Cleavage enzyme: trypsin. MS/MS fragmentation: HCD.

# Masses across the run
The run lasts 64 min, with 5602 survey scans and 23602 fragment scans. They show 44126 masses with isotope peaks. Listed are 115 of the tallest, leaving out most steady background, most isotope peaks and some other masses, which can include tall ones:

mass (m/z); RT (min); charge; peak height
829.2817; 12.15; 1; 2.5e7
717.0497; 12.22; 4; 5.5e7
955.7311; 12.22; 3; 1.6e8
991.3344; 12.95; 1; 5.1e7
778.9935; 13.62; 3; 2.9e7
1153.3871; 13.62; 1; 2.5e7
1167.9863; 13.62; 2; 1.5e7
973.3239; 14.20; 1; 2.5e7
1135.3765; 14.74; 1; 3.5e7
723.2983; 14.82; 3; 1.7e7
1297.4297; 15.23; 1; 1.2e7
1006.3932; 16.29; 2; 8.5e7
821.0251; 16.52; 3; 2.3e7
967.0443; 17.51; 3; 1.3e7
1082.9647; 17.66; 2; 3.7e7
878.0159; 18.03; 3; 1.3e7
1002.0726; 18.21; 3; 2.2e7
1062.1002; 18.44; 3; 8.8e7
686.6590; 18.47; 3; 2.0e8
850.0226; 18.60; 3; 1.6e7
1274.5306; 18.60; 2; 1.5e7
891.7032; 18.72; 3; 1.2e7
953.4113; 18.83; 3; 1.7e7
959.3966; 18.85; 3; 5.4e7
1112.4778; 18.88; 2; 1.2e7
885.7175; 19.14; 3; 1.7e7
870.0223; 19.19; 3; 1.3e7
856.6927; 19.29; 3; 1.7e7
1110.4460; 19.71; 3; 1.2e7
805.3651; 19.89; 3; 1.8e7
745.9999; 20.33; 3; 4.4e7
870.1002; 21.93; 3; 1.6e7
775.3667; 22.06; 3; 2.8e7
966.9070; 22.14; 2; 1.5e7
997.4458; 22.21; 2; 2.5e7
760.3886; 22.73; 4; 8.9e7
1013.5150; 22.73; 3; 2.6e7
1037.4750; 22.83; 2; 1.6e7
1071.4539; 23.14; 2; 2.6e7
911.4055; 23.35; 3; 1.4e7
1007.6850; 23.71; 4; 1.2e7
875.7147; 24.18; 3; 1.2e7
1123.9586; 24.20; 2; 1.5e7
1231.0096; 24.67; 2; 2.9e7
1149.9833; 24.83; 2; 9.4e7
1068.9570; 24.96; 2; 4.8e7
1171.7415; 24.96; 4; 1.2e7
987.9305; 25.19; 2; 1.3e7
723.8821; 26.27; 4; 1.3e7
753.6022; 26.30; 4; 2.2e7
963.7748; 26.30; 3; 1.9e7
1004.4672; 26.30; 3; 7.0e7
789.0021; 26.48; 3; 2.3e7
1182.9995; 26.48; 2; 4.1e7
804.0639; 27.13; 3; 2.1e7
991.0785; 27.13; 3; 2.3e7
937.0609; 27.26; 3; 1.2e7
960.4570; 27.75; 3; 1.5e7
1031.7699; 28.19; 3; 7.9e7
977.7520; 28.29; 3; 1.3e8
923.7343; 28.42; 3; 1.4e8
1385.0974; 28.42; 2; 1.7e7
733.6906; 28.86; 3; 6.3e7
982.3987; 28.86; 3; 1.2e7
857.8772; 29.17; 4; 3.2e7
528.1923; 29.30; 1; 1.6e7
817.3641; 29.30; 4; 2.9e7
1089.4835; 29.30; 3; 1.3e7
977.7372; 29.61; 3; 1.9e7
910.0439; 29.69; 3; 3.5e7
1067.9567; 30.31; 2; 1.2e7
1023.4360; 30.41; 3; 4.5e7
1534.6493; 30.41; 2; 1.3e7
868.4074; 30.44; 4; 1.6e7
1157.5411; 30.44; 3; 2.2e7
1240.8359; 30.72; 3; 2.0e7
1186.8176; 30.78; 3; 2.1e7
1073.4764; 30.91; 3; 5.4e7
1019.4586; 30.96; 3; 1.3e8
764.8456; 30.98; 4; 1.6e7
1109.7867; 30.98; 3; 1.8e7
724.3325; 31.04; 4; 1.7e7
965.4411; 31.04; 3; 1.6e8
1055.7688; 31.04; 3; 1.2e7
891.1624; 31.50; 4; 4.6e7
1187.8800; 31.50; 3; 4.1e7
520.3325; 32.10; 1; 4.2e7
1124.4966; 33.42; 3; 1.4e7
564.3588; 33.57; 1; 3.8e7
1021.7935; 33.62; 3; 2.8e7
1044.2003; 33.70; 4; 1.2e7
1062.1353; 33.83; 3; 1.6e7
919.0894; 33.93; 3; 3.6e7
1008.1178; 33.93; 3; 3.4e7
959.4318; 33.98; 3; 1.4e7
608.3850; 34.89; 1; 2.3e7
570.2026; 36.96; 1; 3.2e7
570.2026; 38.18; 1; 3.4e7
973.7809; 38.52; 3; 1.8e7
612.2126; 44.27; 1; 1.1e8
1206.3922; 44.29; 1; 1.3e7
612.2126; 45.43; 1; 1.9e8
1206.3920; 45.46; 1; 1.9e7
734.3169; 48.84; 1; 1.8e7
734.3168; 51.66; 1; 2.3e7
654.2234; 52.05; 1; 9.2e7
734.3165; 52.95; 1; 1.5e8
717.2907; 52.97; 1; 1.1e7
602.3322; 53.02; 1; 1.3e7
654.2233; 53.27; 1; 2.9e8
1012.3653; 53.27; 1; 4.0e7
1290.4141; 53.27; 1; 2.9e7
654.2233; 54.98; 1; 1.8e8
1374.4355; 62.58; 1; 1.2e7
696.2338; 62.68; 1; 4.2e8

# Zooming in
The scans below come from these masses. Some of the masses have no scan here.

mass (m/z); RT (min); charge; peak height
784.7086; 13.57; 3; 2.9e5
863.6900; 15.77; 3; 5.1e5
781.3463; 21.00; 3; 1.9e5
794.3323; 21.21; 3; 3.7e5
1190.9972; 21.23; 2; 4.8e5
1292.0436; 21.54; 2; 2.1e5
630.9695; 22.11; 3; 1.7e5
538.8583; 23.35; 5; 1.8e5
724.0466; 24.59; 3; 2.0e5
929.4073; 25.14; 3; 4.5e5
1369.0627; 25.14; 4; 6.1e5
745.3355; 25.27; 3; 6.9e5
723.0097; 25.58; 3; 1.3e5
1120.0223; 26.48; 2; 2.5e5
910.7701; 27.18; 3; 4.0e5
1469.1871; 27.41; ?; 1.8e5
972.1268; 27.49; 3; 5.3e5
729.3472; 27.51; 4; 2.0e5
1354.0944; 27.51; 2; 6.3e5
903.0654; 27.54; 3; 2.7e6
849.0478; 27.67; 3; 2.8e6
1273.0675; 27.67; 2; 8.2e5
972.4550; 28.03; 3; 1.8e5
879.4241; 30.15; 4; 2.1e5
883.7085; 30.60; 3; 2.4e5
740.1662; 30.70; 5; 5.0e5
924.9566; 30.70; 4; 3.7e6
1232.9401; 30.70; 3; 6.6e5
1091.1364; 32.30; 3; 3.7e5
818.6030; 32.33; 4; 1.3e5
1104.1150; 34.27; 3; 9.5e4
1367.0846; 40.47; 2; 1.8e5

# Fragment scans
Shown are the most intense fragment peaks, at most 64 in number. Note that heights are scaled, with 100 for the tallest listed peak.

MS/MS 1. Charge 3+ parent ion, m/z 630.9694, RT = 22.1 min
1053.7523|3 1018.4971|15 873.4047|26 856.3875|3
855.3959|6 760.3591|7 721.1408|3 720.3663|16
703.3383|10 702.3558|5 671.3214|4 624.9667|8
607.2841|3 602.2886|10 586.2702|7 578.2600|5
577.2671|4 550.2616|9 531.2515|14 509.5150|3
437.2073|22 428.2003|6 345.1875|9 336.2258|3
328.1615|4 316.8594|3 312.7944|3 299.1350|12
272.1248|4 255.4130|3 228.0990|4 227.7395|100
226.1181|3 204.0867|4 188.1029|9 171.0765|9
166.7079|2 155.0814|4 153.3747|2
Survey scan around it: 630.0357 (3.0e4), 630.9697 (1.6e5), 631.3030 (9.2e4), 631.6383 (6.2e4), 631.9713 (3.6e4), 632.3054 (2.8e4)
Hits:
* GPP[Oxidation]GPQGLP[Oxidation]GQP[Oxidation]GTAGEP[Oxidation]GR, likely
* GP[Oxidation]PGPQGLP[Oxidation]GQP[Oxidation]GTAGEP[Oxidation]GR, unlikely
The fragments leave the site open.
Peaks accounted for, taking the likeliest candidate:
* 345.1875 = y3
* 531.2515 = y5
* 602.2886 = y6
* 703.3383 = y7
* 760.3591 = y8
* 873.4047 = y9
* 437.2073 = y9 2+
* 586.2702 = y12 2+
* 671.3214 = y14 2+
* 155.0814 = b2
* 550.2616 = b6
* 607.2841 = b7
* 720.3663 = b8
* 1018.4971 = b11
* 328.1615 = y3-NH3
* 855.3959 = y9-H2O
* 428.2003 = y9-H2O 2+
* 577.2671 = y12-H2O 2+
* 702.3558 = b8-H2O
* 624.9667 = precursor-H2O 3+
* 171.0765 = P[Oxidation]G internal
* 226.1181 = PQ internal
* 272.1248 = P[Oxidation]GT internal
* 299.1350 = P[Oxidation]GQ internal

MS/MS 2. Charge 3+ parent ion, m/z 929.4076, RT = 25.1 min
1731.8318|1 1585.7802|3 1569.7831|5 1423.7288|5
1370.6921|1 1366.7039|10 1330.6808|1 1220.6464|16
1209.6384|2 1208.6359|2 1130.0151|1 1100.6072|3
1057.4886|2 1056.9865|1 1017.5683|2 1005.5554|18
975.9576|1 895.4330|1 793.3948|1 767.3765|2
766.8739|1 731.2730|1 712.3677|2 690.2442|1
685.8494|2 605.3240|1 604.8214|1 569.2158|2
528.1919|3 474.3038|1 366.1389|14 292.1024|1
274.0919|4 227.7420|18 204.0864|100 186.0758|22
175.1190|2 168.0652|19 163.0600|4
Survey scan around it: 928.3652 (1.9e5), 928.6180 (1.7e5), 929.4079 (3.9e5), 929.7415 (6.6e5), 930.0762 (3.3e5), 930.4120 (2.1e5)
Hits:
* ANSTGILSVR, glycosylated (about 1769 Da of glycan, composition uncertain), probable
Peaks accounted for:
* 175.1190 = y1
* 474.3038 = y4
* 168.0652 = HexNAc-2H2O
* 186.0758 = HexNAc-H2O
* 204.0864 = HexNAc
* 366.1389 = HexHexNAc
* 528.1919 = Hex2HexNAc
* 712.3677 = Y2 2+
* 793.3948 = Y3 2+
* 1017.5683 = Y0
* 1220.6464 = Y1
* 1366.7039 = Y1+Fuc
* 1423.7288 = Y2
* 1569.7831 = Y2+Fuc
* 1585.7802 = Y3

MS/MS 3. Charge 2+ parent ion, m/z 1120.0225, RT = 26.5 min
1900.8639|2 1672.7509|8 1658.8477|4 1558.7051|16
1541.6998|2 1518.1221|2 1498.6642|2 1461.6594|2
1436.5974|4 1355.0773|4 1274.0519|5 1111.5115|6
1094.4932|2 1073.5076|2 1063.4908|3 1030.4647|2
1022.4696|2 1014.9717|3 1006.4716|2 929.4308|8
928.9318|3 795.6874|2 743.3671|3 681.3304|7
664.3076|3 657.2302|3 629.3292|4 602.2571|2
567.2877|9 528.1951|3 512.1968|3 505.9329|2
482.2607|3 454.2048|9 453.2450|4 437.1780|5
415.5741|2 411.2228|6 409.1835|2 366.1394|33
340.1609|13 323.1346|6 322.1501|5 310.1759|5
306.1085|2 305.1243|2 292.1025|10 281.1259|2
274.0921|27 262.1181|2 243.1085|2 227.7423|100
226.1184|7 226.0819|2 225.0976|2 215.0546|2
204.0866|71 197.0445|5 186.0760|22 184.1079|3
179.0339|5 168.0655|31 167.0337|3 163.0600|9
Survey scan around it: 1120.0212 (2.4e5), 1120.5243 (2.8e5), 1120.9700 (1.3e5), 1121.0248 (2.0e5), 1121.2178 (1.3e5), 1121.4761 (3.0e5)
Hits:
* NPQNINPSSSQNSQNFATYK, confident
Peaks accounted for:
* 310.1759 = y2
* 411.2228 = y3
* 482.2607 = y4
* 629.3292 = y5
* 743.3671 = y6
* 1461.6594 = y13
* 1558.7051 = y14
* 1672.7509 = y15
* 340.1609 = b3
* 454.2048 = b4
* 567.2877 = b5
* 681.3304 = b6
* 322.1501 = b3-H2O
* 323.1346 = b3-NH3
* 437.1780 = b4-NH3
* 664.3076 = b6-NH3
* 184.1079 = a2
* 1111.5115 = precursor-NH3 2+
* 453.2450 = PQNI internal

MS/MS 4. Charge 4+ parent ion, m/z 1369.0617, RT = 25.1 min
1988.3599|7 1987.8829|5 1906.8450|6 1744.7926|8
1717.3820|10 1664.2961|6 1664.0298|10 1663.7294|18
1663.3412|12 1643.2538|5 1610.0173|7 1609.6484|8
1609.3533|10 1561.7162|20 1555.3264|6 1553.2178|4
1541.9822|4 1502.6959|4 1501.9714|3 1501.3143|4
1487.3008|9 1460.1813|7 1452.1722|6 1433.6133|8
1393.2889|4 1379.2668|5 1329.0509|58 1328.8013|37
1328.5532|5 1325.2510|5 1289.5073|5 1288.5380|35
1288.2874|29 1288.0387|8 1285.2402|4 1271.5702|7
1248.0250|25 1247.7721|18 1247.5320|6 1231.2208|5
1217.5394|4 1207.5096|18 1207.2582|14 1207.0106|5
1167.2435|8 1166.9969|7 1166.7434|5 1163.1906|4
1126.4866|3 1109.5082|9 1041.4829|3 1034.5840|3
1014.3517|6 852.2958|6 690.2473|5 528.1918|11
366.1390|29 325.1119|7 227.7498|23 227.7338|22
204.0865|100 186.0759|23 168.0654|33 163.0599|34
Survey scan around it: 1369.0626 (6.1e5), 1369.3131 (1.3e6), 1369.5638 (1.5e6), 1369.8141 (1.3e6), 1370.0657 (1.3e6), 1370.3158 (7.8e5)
Hits: no confident match

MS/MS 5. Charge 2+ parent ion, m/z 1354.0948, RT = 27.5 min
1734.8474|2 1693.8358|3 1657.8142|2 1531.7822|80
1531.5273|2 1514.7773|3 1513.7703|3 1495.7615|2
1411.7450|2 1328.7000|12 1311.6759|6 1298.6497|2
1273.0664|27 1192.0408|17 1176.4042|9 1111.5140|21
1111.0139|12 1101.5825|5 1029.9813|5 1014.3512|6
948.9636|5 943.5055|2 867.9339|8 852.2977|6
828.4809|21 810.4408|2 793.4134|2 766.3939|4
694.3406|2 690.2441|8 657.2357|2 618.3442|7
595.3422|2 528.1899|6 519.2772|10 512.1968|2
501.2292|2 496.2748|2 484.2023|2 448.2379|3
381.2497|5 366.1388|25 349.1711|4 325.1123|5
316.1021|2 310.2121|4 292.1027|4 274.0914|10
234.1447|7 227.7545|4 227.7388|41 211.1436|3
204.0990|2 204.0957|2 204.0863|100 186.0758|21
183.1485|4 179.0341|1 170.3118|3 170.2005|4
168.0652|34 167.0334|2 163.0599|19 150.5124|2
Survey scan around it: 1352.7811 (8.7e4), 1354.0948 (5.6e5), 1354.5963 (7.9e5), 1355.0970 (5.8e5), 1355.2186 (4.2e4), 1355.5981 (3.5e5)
Hits:
* LNGTDPIVAVDSK, glycosylated (about 1378 Da of glycan, composition uncertain), probable
Peaks accounted for:
* 234.1447 = y2
* 349.1711 = y3
* 448.2379 = y4
* 519.2772 = y5
* 618.3442 = y6
* 828.4809 = y8
* 943.5055 = y9
* 1101.5825 = y11
* 501.2292 = b5
* 810.4408 = b8
* 484.2023 = b5-NH3
* 694.3406 = b7-NH3
* 793.4134 = b8-NH3
* 168.0652 = HexNAc-2H2O
* 186.0758 = HexNAc-H2O
* 204.0863 = HexNAc
* 366.1388 = HexHexNAc
* 528.1899 = Hex2HexNAc
* 766.3939 = Y1 2+
* 867.9339 = Y2 2+
* 948.9636 = Y3 2+
* 1029.9813 = Y4 2+
* 1111.0139 = Y5 2+
* 1328.7000 = Y0
* 1531.7822 = Y1
* 1734.8474 = Y2
* 183.1485 = PI-CO internal
* 211.1436 = PI internal
* 310.2121 = PIV internal
* 381.2497 = PIVA internal
* 595.3422 = PIVAVD internal
* 1111.5140 = Y5 2+ iso1

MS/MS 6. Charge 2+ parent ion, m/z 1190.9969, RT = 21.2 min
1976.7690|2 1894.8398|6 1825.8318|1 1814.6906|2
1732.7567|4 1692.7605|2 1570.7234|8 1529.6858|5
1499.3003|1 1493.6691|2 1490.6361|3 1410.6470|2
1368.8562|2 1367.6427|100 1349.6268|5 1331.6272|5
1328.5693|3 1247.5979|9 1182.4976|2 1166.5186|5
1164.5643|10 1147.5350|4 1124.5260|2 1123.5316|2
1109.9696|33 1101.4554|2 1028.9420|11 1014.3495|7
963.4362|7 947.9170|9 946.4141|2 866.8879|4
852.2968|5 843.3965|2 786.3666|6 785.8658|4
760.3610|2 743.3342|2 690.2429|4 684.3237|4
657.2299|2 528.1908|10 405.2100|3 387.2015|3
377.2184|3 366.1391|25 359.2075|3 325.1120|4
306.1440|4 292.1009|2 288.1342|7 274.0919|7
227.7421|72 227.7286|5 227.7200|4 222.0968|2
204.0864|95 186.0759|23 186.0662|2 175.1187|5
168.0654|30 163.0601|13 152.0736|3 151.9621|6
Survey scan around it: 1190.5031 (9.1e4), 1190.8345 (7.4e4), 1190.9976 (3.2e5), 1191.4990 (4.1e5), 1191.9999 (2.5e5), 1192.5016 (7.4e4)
Hits:
* FGTVPNGSTER with an N-glycan of about 1216 Da, composition not settled, probable
Peaks accounted for:
* 175.1187 = y1
* 306.1440 = b3
* 405.2100 = b4
* 760.3610 = b8
* 288.1342 = b3-H2O
* 387.2015 = b4-H2O
* 743.3342 = b8-NH3
* 843.3965 = b9-H2O
* 377.2184 = a4
* 168.0654 = HexNAc-2H2O
* 186.0759 = HexNAc-H2O
* 204.0864 = HexNAc
* 366.1391 = HexHexNAc
* 528.1908 = Hex2HexNAc
* 684.3237 = Y1 2+
* 785.8658 = Y2 2+
* 866.8879 = Y3 2+
* 947.9170 = Y4 2+
* 1028.9420 = Y5 2+
* 1164.5643 = Y0
* 1367.6427 = Y1
* 1570.7234 = Y2
* 1732.7567 = Y3
* 1894.8398 = Y4
* 786.3666 = Y2 2+ iso1

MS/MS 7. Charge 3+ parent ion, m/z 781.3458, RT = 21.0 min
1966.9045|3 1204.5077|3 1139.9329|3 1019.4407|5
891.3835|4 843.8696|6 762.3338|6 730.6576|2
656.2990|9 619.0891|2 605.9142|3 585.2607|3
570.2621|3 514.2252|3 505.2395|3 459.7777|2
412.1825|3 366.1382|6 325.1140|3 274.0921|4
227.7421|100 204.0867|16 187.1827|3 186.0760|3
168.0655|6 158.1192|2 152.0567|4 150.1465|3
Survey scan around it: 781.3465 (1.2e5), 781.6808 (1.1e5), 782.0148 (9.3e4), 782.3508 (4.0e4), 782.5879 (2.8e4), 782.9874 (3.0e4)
Hits:
* AAGGDAAAAPGEQAGGAGAEGAEGGESR, probable
Peaks accounted for:
* 505.2395 = y5
* 762.3338 = y8
* 891.3835 = y9
* 1019.4407 = y11
* 1204.5077 = y14
* 843.8696 = y19 2+
* 514.2252 = b7
* 585.2607 = b8
* 656.2990 = b9

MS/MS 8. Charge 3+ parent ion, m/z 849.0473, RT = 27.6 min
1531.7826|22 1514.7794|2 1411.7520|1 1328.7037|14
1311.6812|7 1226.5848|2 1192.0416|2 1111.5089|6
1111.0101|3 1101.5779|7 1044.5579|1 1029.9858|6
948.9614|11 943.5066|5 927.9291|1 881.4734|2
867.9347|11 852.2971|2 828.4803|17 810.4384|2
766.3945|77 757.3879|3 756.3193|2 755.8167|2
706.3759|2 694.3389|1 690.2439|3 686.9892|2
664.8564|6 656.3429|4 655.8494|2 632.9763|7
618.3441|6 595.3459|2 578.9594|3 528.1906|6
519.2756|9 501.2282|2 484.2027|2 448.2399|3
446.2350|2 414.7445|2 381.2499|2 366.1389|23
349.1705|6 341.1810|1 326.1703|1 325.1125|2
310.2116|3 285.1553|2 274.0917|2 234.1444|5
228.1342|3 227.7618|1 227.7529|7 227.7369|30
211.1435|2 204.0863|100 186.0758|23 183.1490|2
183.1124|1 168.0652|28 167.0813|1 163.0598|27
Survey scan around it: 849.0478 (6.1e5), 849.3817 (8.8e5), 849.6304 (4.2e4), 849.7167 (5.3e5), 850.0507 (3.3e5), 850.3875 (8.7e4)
Hits:
* LN[Glycan:HexNAc2Hex5]GTDPIVAVDSK, probable
Peaks accounted for:
* 234.1444 = y2
* 349.1705 = y3
* 448.2399 = y4
* 519.2756 = y5
* 618.3441 = y6
* 828.4803 = y8
* 414.7445 = y8 2+
* 943.5066 = y9
* 1044.5579 = y10
* 1101.5779 = y11
* 228.1342 = b2
* 285.1553 = b3
* 501.2282 = b5
* 810.4384 = b8
* 881.4734 = b9
* 484.2027 = b5-NH3
* 694.3389 = b7-NH3
* 168.0652 = HexNAc-2H2O
* 186.0758 = HexNAc-H2O
* 204.0863 = HexNAc
* 366.1389 = HexHexNAc
* 528.1906 = Hex2HexNAc
* 578.9594 = Y2 3+
* 632.9763 = Y3 3+
* 664.8564 = Y0 2+
* 686.9892 = Y4 3+
* 766.3945 = Y1 2+
* 867.9347 = Y2 2+
* 948.9614 = Y3 2+
* 1029.9858 = Y4 2+
* 1111.0101 = Y5 2+
* 1328.7037 = Y0
* 1531.7826 = Y1
* 183.1490 = PI-CO internal
* 211.1435 = PI internal
* 310.2116 = PIV internal
* 326.1703 = DPI internal
* 381.2499 = PIVA internal
* 595.3459 = PIVAVD internal
* 1111.5089 = Y5 2+ iso1

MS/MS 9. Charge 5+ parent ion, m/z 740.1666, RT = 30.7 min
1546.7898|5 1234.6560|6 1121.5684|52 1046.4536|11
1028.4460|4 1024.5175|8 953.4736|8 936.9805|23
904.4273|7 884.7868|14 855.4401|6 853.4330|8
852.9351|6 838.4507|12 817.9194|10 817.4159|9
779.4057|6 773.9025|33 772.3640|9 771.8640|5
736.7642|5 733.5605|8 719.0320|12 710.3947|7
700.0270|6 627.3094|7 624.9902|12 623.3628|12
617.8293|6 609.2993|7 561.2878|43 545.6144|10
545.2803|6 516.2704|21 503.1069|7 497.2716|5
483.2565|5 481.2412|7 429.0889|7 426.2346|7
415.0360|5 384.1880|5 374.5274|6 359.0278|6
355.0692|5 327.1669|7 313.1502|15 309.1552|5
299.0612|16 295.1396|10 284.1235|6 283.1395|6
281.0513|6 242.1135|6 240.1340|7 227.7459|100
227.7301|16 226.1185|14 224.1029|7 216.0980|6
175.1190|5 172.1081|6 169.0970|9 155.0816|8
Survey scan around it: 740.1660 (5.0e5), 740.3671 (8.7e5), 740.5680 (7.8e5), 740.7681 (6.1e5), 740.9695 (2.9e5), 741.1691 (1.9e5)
Hits:
* GSPGSIQGTTC[Carbamidomethyl]PGTQLGPQPAASPSQLPADQSPHTLR, probable
Peaks accounted for:
* 175.1190 = y1
* 623.3628 = y5
* 710.3947 = y6
* 838.4507 = y7
* 953.4736 = y8
* 1024.5175 = y9
* 1121.5684 = y10
* 561.2878 = y10 2+
* 374.5274 = y10 3+
* 1234.6560 = y11
* 617.8293 = y11 2+
* 1546.7898 = y14
* 773.9025 = y14 2+
* 516.2704 = y14 3+
* 817.4159 = y15 2+
* 545.2803 = y15 3+
* 852.9351 = y16 2+
* 936.9805 = y18 2+
* 624.9902 = y18 3+
* 700.0270 = y20 3+
* 719.0320 = y21 3+
* 242.1135 = b3
* 627.3094 = b7
* 1046.4536 = b11
* 224.1029 = b3-H2O
* 481.2412 = b6-H2O
* 609.2993 = b7-H2O
* 1028.4460 = b11-H2O
* 736.7642 = precursor-NH3 5+
* 155.0816 = PG internal
* 169.0970 = PA internal
* 216.0980 = SQ internal
* 226.1185 = PQ internal
* 240.1340 = PAA internal
* 283.1395 = GPQ internal
* 284.1235 = PAD internal
* 295.1396 = PSQ-H2O internal
* 313.1502 = PSQ internal
* 327.1669 = PAAS internal
* 384.1880 = PGTQ internal
* 426.2346 = PSQL internal
* 483.2565 = PGSIQ internal
* 497.2716 = PGTQL internal
* 545.6144 = y15 3+ iso1
* 817.9194 = y15 2+ iso1
* 853.4330 = y16 2+ iso1

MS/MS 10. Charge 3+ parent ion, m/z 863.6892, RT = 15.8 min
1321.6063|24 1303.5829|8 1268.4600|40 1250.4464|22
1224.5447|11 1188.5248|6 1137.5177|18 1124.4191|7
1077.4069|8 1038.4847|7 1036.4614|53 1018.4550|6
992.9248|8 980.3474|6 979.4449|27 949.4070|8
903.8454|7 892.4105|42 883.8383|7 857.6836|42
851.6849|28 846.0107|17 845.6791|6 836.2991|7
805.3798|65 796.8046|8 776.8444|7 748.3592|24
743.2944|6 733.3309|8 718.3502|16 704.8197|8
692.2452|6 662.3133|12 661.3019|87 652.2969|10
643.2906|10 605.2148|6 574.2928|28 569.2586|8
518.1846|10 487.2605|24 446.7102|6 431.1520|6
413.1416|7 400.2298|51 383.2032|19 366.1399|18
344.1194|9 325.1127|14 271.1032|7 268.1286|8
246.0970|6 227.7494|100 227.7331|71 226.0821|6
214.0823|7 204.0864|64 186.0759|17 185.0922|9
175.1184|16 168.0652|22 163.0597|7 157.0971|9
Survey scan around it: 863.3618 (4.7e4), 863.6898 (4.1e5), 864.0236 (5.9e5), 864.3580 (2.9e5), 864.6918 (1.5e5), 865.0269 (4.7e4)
Hits:
* GGGGN[Deamidated]SSSSGSGSGSGSPSTGSSGSSSSPGAR, probable
Peaks accounted for:
* 175.1184 = y1
* 400.2298 = y4
* 487.2605 = y5
* 574.2928 = y6
* 748.3592 = y8
* 805.3798 = y9
* 892.4105 = y10
* 446.7102 = y10 2+
* 979.4449 = y11
* 1036.4614 = y12
* 1137.5177 = y13
* 569.2586 = y13 2+
* 1224.5447 = y14
* 1321.6063 = y15
* 661.3019 = y15 2+
* 704.8197 = y16 2+
* 733.3309 = y17 2+
* 776.8444 = y18 2+
* 949.4070 = y23 2+
* 992.9248 = y24 2+
* 344.1194 = b5
* 431.1520 = b6
* 518.1846 = b7
* 605.2148 = b8
* 692.2452 = b9
* 836.2991 = b11
* 980.3474 = b13
* 1124.4191 = b15
* 1268.4600 = b17
* 383.2032 = y4-NH3
* 1018.4550 = y12-H2O
* 1303.5829 = y15-H2O
* 652.2969 = y15-H2O 2+
* 413.1416 = b6-H2O
* 1250.4464 = b17-H2O
* 857.6836 = precursor-H2O 3+
* 157.0971 = SP-CO internal
* 185.0922 = SP internal

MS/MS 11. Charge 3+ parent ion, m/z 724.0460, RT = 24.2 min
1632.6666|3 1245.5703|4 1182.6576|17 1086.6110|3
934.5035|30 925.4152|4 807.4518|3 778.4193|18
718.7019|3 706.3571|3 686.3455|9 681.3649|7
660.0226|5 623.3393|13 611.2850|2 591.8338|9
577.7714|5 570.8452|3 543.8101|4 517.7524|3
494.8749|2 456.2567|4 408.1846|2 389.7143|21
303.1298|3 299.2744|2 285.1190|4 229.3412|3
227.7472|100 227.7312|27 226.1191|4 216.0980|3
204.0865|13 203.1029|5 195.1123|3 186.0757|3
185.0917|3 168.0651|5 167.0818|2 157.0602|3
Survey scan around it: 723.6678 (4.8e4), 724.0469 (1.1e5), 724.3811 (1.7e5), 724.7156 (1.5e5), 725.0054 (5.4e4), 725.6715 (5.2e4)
Hits:
* SSQPGTSQSKPPPLPPQPPSR, probable
Peaks accounted for:
* 456.2567 = y4
* 681.3649 = y6
* 778.4193 = y7
* 389.7143 = y7 2+
* 1182.6576 = y11
* 591.8338 = y11 2+
* 934.5035 = y18 2+
* 623.3393 = y18 3+
* 303.1298 = b3
* 157.0602 = b2-H2O
* 285.1190 = b3-H2O

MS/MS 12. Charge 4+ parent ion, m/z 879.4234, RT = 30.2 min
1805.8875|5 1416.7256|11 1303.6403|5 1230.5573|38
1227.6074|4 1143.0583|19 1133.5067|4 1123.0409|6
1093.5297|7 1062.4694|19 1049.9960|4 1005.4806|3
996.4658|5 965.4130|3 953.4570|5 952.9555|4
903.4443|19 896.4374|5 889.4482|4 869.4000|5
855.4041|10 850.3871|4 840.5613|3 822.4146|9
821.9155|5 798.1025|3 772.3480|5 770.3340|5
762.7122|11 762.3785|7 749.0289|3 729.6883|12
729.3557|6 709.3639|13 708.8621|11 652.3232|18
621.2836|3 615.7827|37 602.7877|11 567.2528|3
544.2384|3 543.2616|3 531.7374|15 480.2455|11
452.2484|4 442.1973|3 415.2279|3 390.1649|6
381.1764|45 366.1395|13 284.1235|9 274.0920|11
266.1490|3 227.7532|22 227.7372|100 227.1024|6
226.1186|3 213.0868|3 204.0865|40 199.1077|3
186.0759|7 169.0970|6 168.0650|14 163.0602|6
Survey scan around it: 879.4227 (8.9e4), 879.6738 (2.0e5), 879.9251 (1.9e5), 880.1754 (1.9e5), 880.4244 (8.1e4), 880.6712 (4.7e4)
Hits:
* SLHTASPSHSAQVLPEYPPADVPAPDQTDSSGQK, probable
Peaks accounted for:
* 621.2836 = y6
* 850.3871 = y8
* 965.4130 = y9
* 1062.4694 = y10
* 531.7374 = y10 2+
* 1133.5067 = y11
* 567.2528 = y11 2+
* 1230.5573 = y12
* 615.7827 = y12 2+
* 855.4041 = y17 2+
* 1005.4806 = b10
* 602.7877 = b12 2+
* 1303.6403 = b13
* 652.3232 = b13 2+
* 1416.7256 = b14
* 708.8621 = b14 2+
* 821.9155 = b16 2+
* 1805.8875 = b17
* 903.4443 = b17 2+
* 1093.5297 = b21 2+
* 729.3557 = b21 3+
* 1143.0583 = b22 2+
* 762.3785 = b22 3+
* 266.1490 = PPA internal
* 284.1235 = PAD internal
* 381.1764 = PPAD internal
* 390.1649 = PEY internal
* 480.2455 = PPADV internal
* 709.3639 = b14 2+ iso1
* 729.6883 = b21 3+ iso1
* 762.7122 = b22 3+ iso1
* 822.4146 = b16 2+ iso1

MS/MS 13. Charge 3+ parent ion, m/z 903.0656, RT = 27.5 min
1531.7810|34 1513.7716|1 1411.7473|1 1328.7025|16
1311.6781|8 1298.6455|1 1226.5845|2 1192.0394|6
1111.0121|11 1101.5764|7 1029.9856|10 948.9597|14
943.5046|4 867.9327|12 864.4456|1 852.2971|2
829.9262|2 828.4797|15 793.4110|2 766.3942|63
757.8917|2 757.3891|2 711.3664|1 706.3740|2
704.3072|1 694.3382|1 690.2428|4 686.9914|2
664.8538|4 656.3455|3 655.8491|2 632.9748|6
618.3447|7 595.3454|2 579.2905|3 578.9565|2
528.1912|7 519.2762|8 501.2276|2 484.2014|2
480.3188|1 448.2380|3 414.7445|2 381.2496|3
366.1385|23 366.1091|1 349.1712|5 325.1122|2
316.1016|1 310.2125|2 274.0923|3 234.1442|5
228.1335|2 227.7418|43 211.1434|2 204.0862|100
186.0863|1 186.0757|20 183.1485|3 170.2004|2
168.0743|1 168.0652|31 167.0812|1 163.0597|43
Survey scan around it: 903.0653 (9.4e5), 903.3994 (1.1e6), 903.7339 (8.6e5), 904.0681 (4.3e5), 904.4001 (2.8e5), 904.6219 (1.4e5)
Hits:
* LNGTDPIVAVDSK with an N-glycan of about 1378 Da, composition not settled, probable
Peaks accounted for:
* 234.1442 = y2
* 349.1712 = y3
* 448.2380 = y4
* 519.2762 = y5
* 618.3447 = y6
* 828.4797 = y8
* 414.7445 = y8 2+
* 943.5046 = y9
* 1101.5764 = y11
* 228.1335 = b2
* 501.2276 = b5
* 711.3664 = b7
* 484.2014 = b5-NH3
* 694.3382 = b7-NH3
* 793.4110 = b8-NH3
* 864.4456 = b9-NH3
* 168.0652 = HexNAc-2H2O
* 186.0757 = HexNAc-H2O
* 204.0862 = HexNAc
* 366.1385 = HexHexNAc
* 528.1912 = Hex2HexNAc
* 578.9565 = Y2 3+
* 632.9748 = Y3 3+
* 664.8538 = Y0 2+
* 686.9914 = Y4 3+
* 766.3942 = Y1 2+
* 867.9327 = Y2 2+
* 948.9597 = Y3 2+
* 1029.9856 = Y4 2+
* 1111.0121 = Y5 2+
* 1328.7025 = Y0
* 1531.7810 = Y1
* 183.1485 = PI-CO internal
* 211.1434 = PI internal
* 310.2125 = PIV internal
* 381.2496 = PIVA internal
* 480.3188 = PIVAV internal
* 595.3454 = PIVAVD internal
* 579.2905 = Y2 3+ iso1

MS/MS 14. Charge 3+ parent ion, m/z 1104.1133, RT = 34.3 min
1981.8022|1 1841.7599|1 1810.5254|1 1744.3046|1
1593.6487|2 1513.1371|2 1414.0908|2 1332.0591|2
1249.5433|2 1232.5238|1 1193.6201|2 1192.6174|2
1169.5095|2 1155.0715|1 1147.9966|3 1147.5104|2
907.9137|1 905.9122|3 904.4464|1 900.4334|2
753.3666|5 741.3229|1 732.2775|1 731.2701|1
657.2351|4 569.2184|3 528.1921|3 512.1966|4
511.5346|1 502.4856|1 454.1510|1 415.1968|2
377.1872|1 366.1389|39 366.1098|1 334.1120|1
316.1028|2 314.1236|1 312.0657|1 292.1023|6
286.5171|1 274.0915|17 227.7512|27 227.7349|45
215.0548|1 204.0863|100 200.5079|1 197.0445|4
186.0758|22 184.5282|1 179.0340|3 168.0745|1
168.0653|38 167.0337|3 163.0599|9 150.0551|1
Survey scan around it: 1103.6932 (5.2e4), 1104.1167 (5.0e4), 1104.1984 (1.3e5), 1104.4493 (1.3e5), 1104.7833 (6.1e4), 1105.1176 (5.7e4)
Hits: not identified

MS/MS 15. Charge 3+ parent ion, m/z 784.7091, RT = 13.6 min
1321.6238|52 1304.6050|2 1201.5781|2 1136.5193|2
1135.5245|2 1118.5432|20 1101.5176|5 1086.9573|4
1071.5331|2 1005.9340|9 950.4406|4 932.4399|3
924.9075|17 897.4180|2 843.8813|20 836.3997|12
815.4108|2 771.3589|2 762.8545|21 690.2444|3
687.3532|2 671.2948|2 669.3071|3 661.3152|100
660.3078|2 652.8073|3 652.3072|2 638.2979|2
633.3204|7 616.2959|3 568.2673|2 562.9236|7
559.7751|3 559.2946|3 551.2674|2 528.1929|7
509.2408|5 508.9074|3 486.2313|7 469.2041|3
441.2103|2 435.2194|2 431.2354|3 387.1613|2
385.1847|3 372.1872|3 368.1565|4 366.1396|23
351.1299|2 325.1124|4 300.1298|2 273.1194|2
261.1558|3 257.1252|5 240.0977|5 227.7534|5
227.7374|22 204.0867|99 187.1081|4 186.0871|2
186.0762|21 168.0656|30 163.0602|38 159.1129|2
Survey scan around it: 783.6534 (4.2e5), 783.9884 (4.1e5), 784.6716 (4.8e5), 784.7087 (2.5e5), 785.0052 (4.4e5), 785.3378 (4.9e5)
Hits:
* QQQQQQQQQQQQQQQQQR, probable
Peaks accounted for:
* 431.2354 = y3
* 559.2946 = y4
* 687.3532 = y5
* 815.4108 = y6
* 1071.5331 = y8
* 257.1252 = b2
* 385.1847 = b3
* 897.4180 = b7
* 240.0977 = b2-NH3
* 368.1565 = b3-NH3
* 1135.5245 = b9-H2O
* 1136.5193 = b9-NH3

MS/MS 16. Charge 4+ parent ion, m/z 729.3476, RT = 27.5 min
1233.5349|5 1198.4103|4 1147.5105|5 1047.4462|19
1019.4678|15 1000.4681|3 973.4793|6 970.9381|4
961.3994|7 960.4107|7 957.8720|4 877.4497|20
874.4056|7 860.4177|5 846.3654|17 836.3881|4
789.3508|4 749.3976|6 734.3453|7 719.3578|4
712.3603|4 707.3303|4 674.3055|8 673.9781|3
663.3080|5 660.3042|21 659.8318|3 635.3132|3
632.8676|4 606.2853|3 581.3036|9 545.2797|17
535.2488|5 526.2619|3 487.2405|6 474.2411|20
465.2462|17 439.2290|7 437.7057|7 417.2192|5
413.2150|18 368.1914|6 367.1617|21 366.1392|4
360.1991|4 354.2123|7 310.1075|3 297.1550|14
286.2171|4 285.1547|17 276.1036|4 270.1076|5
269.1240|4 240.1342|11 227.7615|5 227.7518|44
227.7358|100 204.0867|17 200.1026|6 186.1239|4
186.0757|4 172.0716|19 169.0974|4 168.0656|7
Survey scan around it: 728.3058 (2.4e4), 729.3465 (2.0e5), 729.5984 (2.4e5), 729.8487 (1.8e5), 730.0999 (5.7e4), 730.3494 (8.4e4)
Hits:
* GNLQPAPAQPPGDPAAQASVSNGEDAGGGAGR, confident
Peaks accounted for:
* 360.1991 = y4
* 417.2192 = y5
* 474.2411 = y6
* 545.2797 = y7
* 660.3042 = y8
* 789.3508 = y9
* 846.3654 = y10
* 960.4107 = y11
* 1047.4462 = y12
* 1233.5349 = y14
* 836.3881 = y19 2+
* 970.9381 = y22 2+
* 1019.4678 = y23 2+
* 172.0716 = b2
* 285.1547 = b3
* 413.2150 = b4
* 581.3036 = b6
* 749.3976 = b8
* 877.4497 = b9
* 860.4177 = b9-NH3
* 240.1342 = APA internal
* 270.1076 = PGD internal
* 297.1550 = QPA internal
* 367.1617 = PPGD internal
* 368.1914 = APAQ internal
* 439.2290 = PAAQA internal
* 465.2462 = PAPAQ internal
* 526.2619 = PAAQAS internal
* 535.2488 = PPGDPA internal

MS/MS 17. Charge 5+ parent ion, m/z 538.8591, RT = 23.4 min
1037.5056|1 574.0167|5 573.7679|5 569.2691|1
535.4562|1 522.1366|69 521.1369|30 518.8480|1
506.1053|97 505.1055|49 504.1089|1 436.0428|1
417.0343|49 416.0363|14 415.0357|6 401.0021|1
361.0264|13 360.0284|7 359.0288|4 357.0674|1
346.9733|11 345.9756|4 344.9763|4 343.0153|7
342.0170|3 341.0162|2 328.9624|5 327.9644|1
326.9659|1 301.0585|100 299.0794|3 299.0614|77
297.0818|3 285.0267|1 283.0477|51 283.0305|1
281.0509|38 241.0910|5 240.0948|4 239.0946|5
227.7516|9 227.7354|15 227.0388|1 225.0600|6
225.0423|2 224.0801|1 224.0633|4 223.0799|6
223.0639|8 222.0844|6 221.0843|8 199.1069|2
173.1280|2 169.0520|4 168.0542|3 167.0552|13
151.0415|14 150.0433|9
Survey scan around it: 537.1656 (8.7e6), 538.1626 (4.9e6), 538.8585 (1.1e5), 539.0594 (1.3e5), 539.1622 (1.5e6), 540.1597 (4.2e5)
Hits:
* TPSLPN[Deamidated]GTAAHGGPEQHGGHSGPELQR, unlikely
Peaks accounted for:
* 1037.5056 = y10
* 199.1069 = b2
* 535.4562 = precursor-NH3 5+

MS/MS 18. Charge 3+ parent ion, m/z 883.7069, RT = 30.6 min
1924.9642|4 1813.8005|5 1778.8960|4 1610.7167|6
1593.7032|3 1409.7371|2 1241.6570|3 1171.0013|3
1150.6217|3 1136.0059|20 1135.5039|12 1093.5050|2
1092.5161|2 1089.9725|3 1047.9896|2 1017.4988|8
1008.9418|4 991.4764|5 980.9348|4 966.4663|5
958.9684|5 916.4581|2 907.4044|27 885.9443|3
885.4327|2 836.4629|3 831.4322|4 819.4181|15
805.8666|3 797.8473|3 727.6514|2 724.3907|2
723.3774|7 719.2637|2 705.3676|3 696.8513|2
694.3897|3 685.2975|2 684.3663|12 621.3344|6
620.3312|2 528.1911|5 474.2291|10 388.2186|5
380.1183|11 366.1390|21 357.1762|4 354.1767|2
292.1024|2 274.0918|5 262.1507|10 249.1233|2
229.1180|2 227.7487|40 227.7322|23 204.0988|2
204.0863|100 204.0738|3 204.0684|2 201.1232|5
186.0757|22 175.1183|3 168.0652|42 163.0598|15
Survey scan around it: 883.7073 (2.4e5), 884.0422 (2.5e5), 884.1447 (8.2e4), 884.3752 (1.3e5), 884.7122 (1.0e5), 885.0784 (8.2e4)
Hits:
* FENQTC[Carbamidomethyl]FPLPDSR carrying about 1038 Da of N-glycan of unsettled composition, probable
Peaks accounted for:
* 175.1183 = y1
* 262.1507 = y2
* 474.2291 = y4
* 684.3663 = y6
* 831.4322 = y7
* 991.4764 = y8
* 1092.5161 = y9
* 249.1233 = a2
* 168.0652 = HexNAc-2H2O
* 186.0757 = HexNAc-H2O
* 204.0863 = HexNAc
* 366.1390 = HexHexNAc
* 528.1911 = Hex2HexNAc
* 805.8666 = Y0 2+
* 907.4044 = Y1 2+
* 1008.9418 = Y2 2+
* 1089.9725 = Y3 2+
* 1171.0013 = Y4 2+
* 1610.7167 = Y0
* 1813.8005 = Y1

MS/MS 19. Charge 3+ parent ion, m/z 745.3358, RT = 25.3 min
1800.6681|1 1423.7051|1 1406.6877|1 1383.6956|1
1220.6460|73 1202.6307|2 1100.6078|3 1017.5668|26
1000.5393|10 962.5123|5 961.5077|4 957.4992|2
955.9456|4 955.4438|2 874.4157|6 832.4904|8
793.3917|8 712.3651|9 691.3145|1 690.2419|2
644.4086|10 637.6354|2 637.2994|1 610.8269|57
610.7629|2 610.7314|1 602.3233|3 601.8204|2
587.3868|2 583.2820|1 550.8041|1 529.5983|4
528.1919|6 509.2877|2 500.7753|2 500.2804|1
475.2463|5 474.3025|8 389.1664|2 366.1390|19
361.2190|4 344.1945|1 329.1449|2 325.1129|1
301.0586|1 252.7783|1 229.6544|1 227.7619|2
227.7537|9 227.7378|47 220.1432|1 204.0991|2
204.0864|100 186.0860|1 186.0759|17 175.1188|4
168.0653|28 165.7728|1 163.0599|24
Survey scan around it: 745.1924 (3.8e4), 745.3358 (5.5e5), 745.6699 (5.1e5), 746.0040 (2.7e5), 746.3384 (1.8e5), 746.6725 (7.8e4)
Hits:
* AN[Glycan:HexNAc2Hex5]STGILSVR, probable
Peaks accounted for:
* 175.1188 = y1
* 361.2190 = y3
* 474.3025 = y4
* 587.3868 = y5
* 644.4086 = y6
* 832.4904 = y8
* 186.0860 = b2
* 344.1945 = y3-NH3
* 168.0653 = HexNAc-2H2O
* 186.0759 = HexNAc-H2O
* 204.0864 = HexNAc
* 366.1390 = HexHexNAc
* 475.2463 = Y2 3+
* 509.2877 = Y0 2+
* 528.1919 = Hex2HexNAc
* 583.2820 = Y4 3+
* 610.8269 = Y1 2+
* 637.2994 = Y5 3+
* 712.3651 = Y2 2+
* 793.3917 = Y3 2+
* 874.4157 = Y4 2+
* 955.4438 = Y5 2+
* 1017.5668 = Y0
* 1220.6460 = Y1
* 637.6354 = Y5 3+ iso1
* 955.9456 = Y5 2+ iso1

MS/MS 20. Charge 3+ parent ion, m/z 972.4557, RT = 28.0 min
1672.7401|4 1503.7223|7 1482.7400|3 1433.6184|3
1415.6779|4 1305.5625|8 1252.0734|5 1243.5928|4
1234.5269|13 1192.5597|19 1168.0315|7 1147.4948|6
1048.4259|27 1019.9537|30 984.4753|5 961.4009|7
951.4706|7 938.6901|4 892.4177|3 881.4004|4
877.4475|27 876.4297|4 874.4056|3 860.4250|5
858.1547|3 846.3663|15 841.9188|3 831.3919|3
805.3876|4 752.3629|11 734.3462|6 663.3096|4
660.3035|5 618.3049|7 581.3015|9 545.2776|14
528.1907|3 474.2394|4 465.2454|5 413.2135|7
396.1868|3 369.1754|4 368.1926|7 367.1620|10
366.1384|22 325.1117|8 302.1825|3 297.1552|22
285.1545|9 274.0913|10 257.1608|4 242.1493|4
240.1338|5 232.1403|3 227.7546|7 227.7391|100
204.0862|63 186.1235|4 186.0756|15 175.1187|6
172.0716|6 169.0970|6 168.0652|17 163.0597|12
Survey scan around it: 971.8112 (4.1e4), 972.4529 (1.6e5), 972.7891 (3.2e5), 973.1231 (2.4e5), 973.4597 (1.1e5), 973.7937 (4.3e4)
Relative to scan 16, this peptide measures about 0.98 Da heavier. Shared peaks include scan 16's b3, b4, b6, b9, y6, y7, y8 and y10. Moved by the same mass, divided by the ion's charge: that scan's y11 to 961.4009, y12 to 1048.4259, y14 to 1234.5269, y23 2+ to 1019.9537.
Hits:
* GNLQPAPAQPPGDPAAQASVSN[Deamidated]GEDAGGGAGR, confident
Peaks accounted for:
* 175.1187 = y1
* 232.1403 = y2
* 474.2394 = y6
* 545.2776 = y7
* 660.3035 = y8
* 846.3663 = y10
* 961.4009 = y11
* 1048.4259 = y12
* 1147.4948 = y13
* 1234.5269 = y14
* 1305.5625 = y15
* 1433.6184 = y16
* 1672.7401 = y19
* 1019.9537 = y23 2+
* 1168.0315 = y26 2+
* 1252.0734 = y28 2+
* 172.0716 = b2
* 285.1545 = b3
* 413.2135 = b4
* 581.3015 = b6
* 877.4475 = b9
* 1243.5928 = b13
* 1482.7400 = b16
* 396.1868 = b4-NH3
* 860.4250 = b9-NH3
* 257.1608 = a3
* 240.1338 = APA internal
* 297.1552 = QPA internal
* 367.1620 = PPGD internal
* 368.1926 = APAQ internal
* 465.2454 = PAPAQ internal

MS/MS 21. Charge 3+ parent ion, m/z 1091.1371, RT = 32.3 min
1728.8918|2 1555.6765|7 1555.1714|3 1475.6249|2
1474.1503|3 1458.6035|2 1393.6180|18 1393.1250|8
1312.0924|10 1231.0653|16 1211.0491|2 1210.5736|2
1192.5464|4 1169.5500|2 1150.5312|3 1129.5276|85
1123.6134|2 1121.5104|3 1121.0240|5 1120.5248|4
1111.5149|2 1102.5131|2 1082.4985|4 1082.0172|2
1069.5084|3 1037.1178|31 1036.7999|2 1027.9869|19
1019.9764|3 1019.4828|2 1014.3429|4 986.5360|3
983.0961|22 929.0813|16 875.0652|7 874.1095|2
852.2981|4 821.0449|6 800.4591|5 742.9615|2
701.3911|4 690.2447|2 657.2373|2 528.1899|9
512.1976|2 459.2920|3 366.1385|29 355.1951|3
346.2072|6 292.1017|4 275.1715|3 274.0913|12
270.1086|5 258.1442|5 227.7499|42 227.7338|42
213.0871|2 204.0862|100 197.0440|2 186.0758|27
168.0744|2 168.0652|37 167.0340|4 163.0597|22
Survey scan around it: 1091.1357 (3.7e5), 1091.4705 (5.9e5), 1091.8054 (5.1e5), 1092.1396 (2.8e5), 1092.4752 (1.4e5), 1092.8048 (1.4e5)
Hits:
* GPDLSNC[Carbamidomethyl]TSHWVNQLAQK carrying about 1216 Da of N-glycan of unsettled composition, probable
Peaks accounted for:
* 275.1715 = y2
* 346.2072 = y3
* 459.2920 = y4
* 701.3911 = y6
* 800.4591 = y7
* 986.5360 = y8
* 1123.6134 = y9
* 270.1086 = b3
* 258.1442 = y2-NH3
* 168.0652 = HexNAc-2H2O
* 186.0758 = HexNAc-H2O
* 204.0862 = HexNAc
* 366.1385 = HexHexNAc
* 528.1899 = Hex2HexNAc
* 821.0449 = Y2 3+
* 875.0652 = Y3 3+
* 929.0813 = Y4 3+
* 983.0961 = Y5 3+
* 1027.9869 = Y0 2+
* 1129.5276 = Y1 2+
* 1231.0653 = Y2 2+
* 1312.0924 = Y3 2+
* 1393.1250 = Y4 2+
* 1474.1503 = Y5 2+
* 213.0871 = PD internal
* 1393.6180 = Y4 2+ iso1

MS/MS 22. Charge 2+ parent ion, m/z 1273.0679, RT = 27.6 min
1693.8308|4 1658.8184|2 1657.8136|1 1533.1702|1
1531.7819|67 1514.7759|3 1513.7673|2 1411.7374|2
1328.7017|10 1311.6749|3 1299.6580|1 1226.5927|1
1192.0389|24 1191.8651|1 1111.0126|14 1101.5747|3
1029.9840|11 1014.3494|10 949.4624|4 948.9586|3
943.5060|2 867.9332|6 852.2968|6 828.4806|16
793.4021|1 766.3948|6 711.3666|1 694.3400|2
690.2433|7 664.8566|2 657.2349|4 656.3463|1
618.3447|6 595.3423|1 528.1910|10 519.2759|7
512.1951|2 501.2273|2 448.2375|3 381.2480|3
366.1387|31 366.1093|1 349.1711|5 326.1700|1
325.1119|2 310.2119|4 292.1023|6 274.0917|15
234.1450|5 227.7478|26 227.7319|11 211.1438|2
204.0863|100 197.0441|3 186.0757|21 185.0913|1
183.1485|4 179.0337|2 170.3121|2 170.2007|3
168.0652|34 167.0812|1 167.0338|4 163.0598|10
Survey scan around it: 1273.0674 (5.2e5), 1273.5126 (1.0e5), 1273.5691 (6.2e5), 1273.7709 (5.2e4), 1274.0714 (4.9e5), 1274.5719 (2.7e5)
Hits:
* LNGTDPIVAVDSK with an N-glycan of about 1216 Da, composition not settled, probable
Peaks accounted for:
* 234.1450 = y2
* 349.1711 = y3
* 448.2375 = y4
* 519.2759 = y5
* 618.3447 = y6
* 828.4806 = y8
* 943.5060 = y9
* 1101.5747 = y11
* 501.2273 = b5
* 711.3666 = b7
* 694.3400 = b7-NH3
* 793.4021 = b8-NH3
* 168.0652 = HexNAc-2H2O
* 186.0757 = HexNAc-H2O
* 204.0863 = HexNAc
* 366.1387 = HexHexNAc
* 528.1910 = Hex2HexNAc
* 664.8566 = Y0 2+
* 766.3948 = Y1 2+
* 867.9332 = Y2 2+
* 948.9586 = Y3 2+
* 1029.9840 = Y4 2+
* 1111.0126 = Y5 2+
* 1328.7017 = Y0
* 1531.7819 = Y1
* 183.1485 = PI-CO internal
* 211.1438 = PI internal
* 310.2119 = PIV internal
* 326.1700 = DPI internal
* 381.2480 = PIVA internal
* 595.3423 = PIVAVD internal
* 949.4624 = Y3 2+ iso1

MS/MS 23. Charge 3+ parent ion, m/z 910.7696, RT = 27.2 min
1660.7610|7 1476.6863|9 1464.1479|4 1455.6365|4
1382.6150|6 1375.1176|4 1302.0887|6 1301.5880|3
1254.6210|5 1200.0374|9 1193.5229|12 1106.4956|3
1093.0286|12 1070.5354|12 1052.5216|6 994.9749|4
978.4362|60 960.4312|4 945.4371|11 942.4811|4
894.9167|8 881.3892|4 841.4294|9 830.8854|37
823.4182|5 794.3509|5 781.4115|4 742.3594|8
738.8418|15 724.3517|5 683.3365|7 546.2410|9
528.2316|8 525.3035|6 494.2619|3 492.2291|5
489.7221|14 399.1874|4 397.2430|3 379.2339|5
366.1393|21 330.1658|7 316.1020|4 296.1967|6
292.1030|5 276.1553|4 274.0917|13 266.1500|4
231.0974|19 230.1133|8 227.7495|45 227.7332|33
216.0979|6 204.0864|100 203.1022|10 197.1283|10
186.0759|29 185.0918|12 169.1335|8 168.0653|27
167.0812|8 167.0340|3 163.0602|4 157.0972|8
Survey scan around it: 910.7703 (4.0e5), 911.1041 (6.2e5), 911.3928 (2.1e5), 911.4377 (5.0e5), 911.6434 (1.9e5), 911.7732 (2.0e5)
Hits:
* TEVSEPVVTQPSPSVSQPSSSQSEEK, confident
Peaks accounted for:
* 276.1553 = y2
* 203.1022 = y3 2+
* 492.2291 = y4
* 794.3509 = y7
* 881.3892 = y8
* 978.4362 = y9
* 489.7221 = y9 2+
* 1106.4956 = y10
* 1193.5229 = y11
* 1476.6863 = y14
* 738.8418 = y14 2+
* 1660.7610 = y16
* 830.8854 = y16 2+
* 894.9167 = y17 2+
* 945.4371 = y18 2+
* 994.9749 = y19 2+
* 1093.0286 = y21 2+
* 231.0974 = b2
* 330.1658 = b3
* 546.2410 = b5
* 742.3594 = b7
* 841.4294 = b8
* 942.4811 = b9
* 1070.5354 = b10
* 1254.6210 = b12
* 960.4312 = y9-H2O
* 399.1874 = b4-H2O
* 528.2316 = b5-H2O
* 724.3517 = b7-H2O
* 823.4182 = b8-H2O
* 1052.5216 = b10-H2O
* 157.0972 = PS-CO internal
* 167.0812 = PS-H2O internal
* 169.1335 = PV-CO internal
* 185.0918 = PS internal
* 197.1283 = PV internal
* 216.0979 = SQ internal
* 230.1133 = TQ internal
* 296.1967 = PVV internal
* 397.2430 = PVVT internal
* 525.3035 = PVVTQ internal

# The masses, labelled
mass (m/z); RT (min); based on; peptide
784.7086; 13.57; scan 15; QQQQQQQQQQQQQQQQQR
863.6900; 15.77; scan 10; GGGGN[Deamidated]SSSSGSGSGSGSPSTGSSGSSSSPGAR
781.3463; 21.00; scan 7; AAGGDAAAAPGEQAGGAGAEGAEGGESR
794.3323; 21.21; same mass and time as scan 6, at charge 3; FGTVPNGSTER plus an N-glycan near 1216 Da; its composition is open
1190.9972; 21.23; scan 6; FGTVPNGSTER carrying about 1216 Da of N-glycan of unsettled composition
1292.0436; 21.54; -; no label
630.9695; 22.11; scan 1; GPP[Oxidation]GPQGLP[Oxidation]GQP[Oxidation]GTAGEP[Oxidation]GR (uncertain)
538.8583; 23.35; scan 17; TPSLPN[Deamidated]GTAAHGGPEQHGGHSGPELQR (only a guess)
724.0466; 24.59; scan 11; SSQPGTSQSKPPPLPPQPPSR
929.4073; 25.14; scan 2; ANSTGILSVR plus an N-glycan near 1769 Da; its composition is open
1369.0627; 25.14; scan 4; no label
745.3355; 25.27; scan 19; AN[Glycan:HexNAc2Hex5]STGILSVR
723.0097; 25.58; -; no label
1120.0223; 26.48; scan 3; NPQNINPSSSQNSQNFATYK
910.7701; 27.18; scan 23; TEVSEPVVTQPSPSVSQPSSSQSEEK
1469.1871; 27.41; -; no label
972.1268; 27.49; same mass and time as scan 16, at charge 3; GNLQPAPAQPPGDPAAQASVSNGEDAGGGAGR
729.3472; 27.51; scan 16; GNLQPAPAQPPGDPAAQASVSNGEDAGGGAGR
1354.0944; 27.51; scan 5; LNGTDPIVAVDSK plus an N-glycan near 1378 Da; its composition is open
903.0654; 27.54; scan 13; LNGTDPIVAVDSK plus an N-glycan near 1378 Da; its composition is open
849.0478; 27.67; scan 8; LN[Glycan:HexNAc2Hex5]GTDPIVAVDSK
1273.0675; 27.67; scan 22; LNGTDPIVAVDSK with an N-glycan of about 1216 Da, composition not settled
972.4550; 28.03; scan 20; GNLQPAPAQPPGDPAAQASVSN[Deamidated]GEDAGGGAGR
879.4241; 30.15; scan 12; SLHTASPSHSAQVLPEYPPADVPAPDQTDSSGQK
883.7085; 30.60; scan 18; FENQTC[Carbamidomethyl]FPLPDSR plus an N-glycan near 1038 Da; its composition is open
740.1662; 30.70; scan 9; GSPGSIQGTTC[Carbamidomethyl]PGTQLGPQPAASPSQLPADQSPHTLR
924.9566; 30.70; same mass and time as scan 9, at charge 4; GSPGSIQGTTC[Carbamidomethyl]PGTQLGPQPAASPSQLPADQSPHTLR
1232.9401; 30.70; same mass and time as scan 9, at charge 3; GSPGSIQGTTC[Carbamidomethyl]PGTQLGPQPAASPSQLPADQSPHTLR
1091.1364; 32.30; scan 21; GPDLSNC[Carbamidomethyl]TSHWVNQLAQK, glycosylated (about 1216 Da of glycan, composition uncertain)
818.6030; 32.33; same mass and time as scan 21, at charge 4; GPDLSNC[Carbamidomethyl]TSHWVNQLAQK carrying about 1216 Da of N-glycan of unsettled composition
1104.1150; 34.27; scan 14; no label
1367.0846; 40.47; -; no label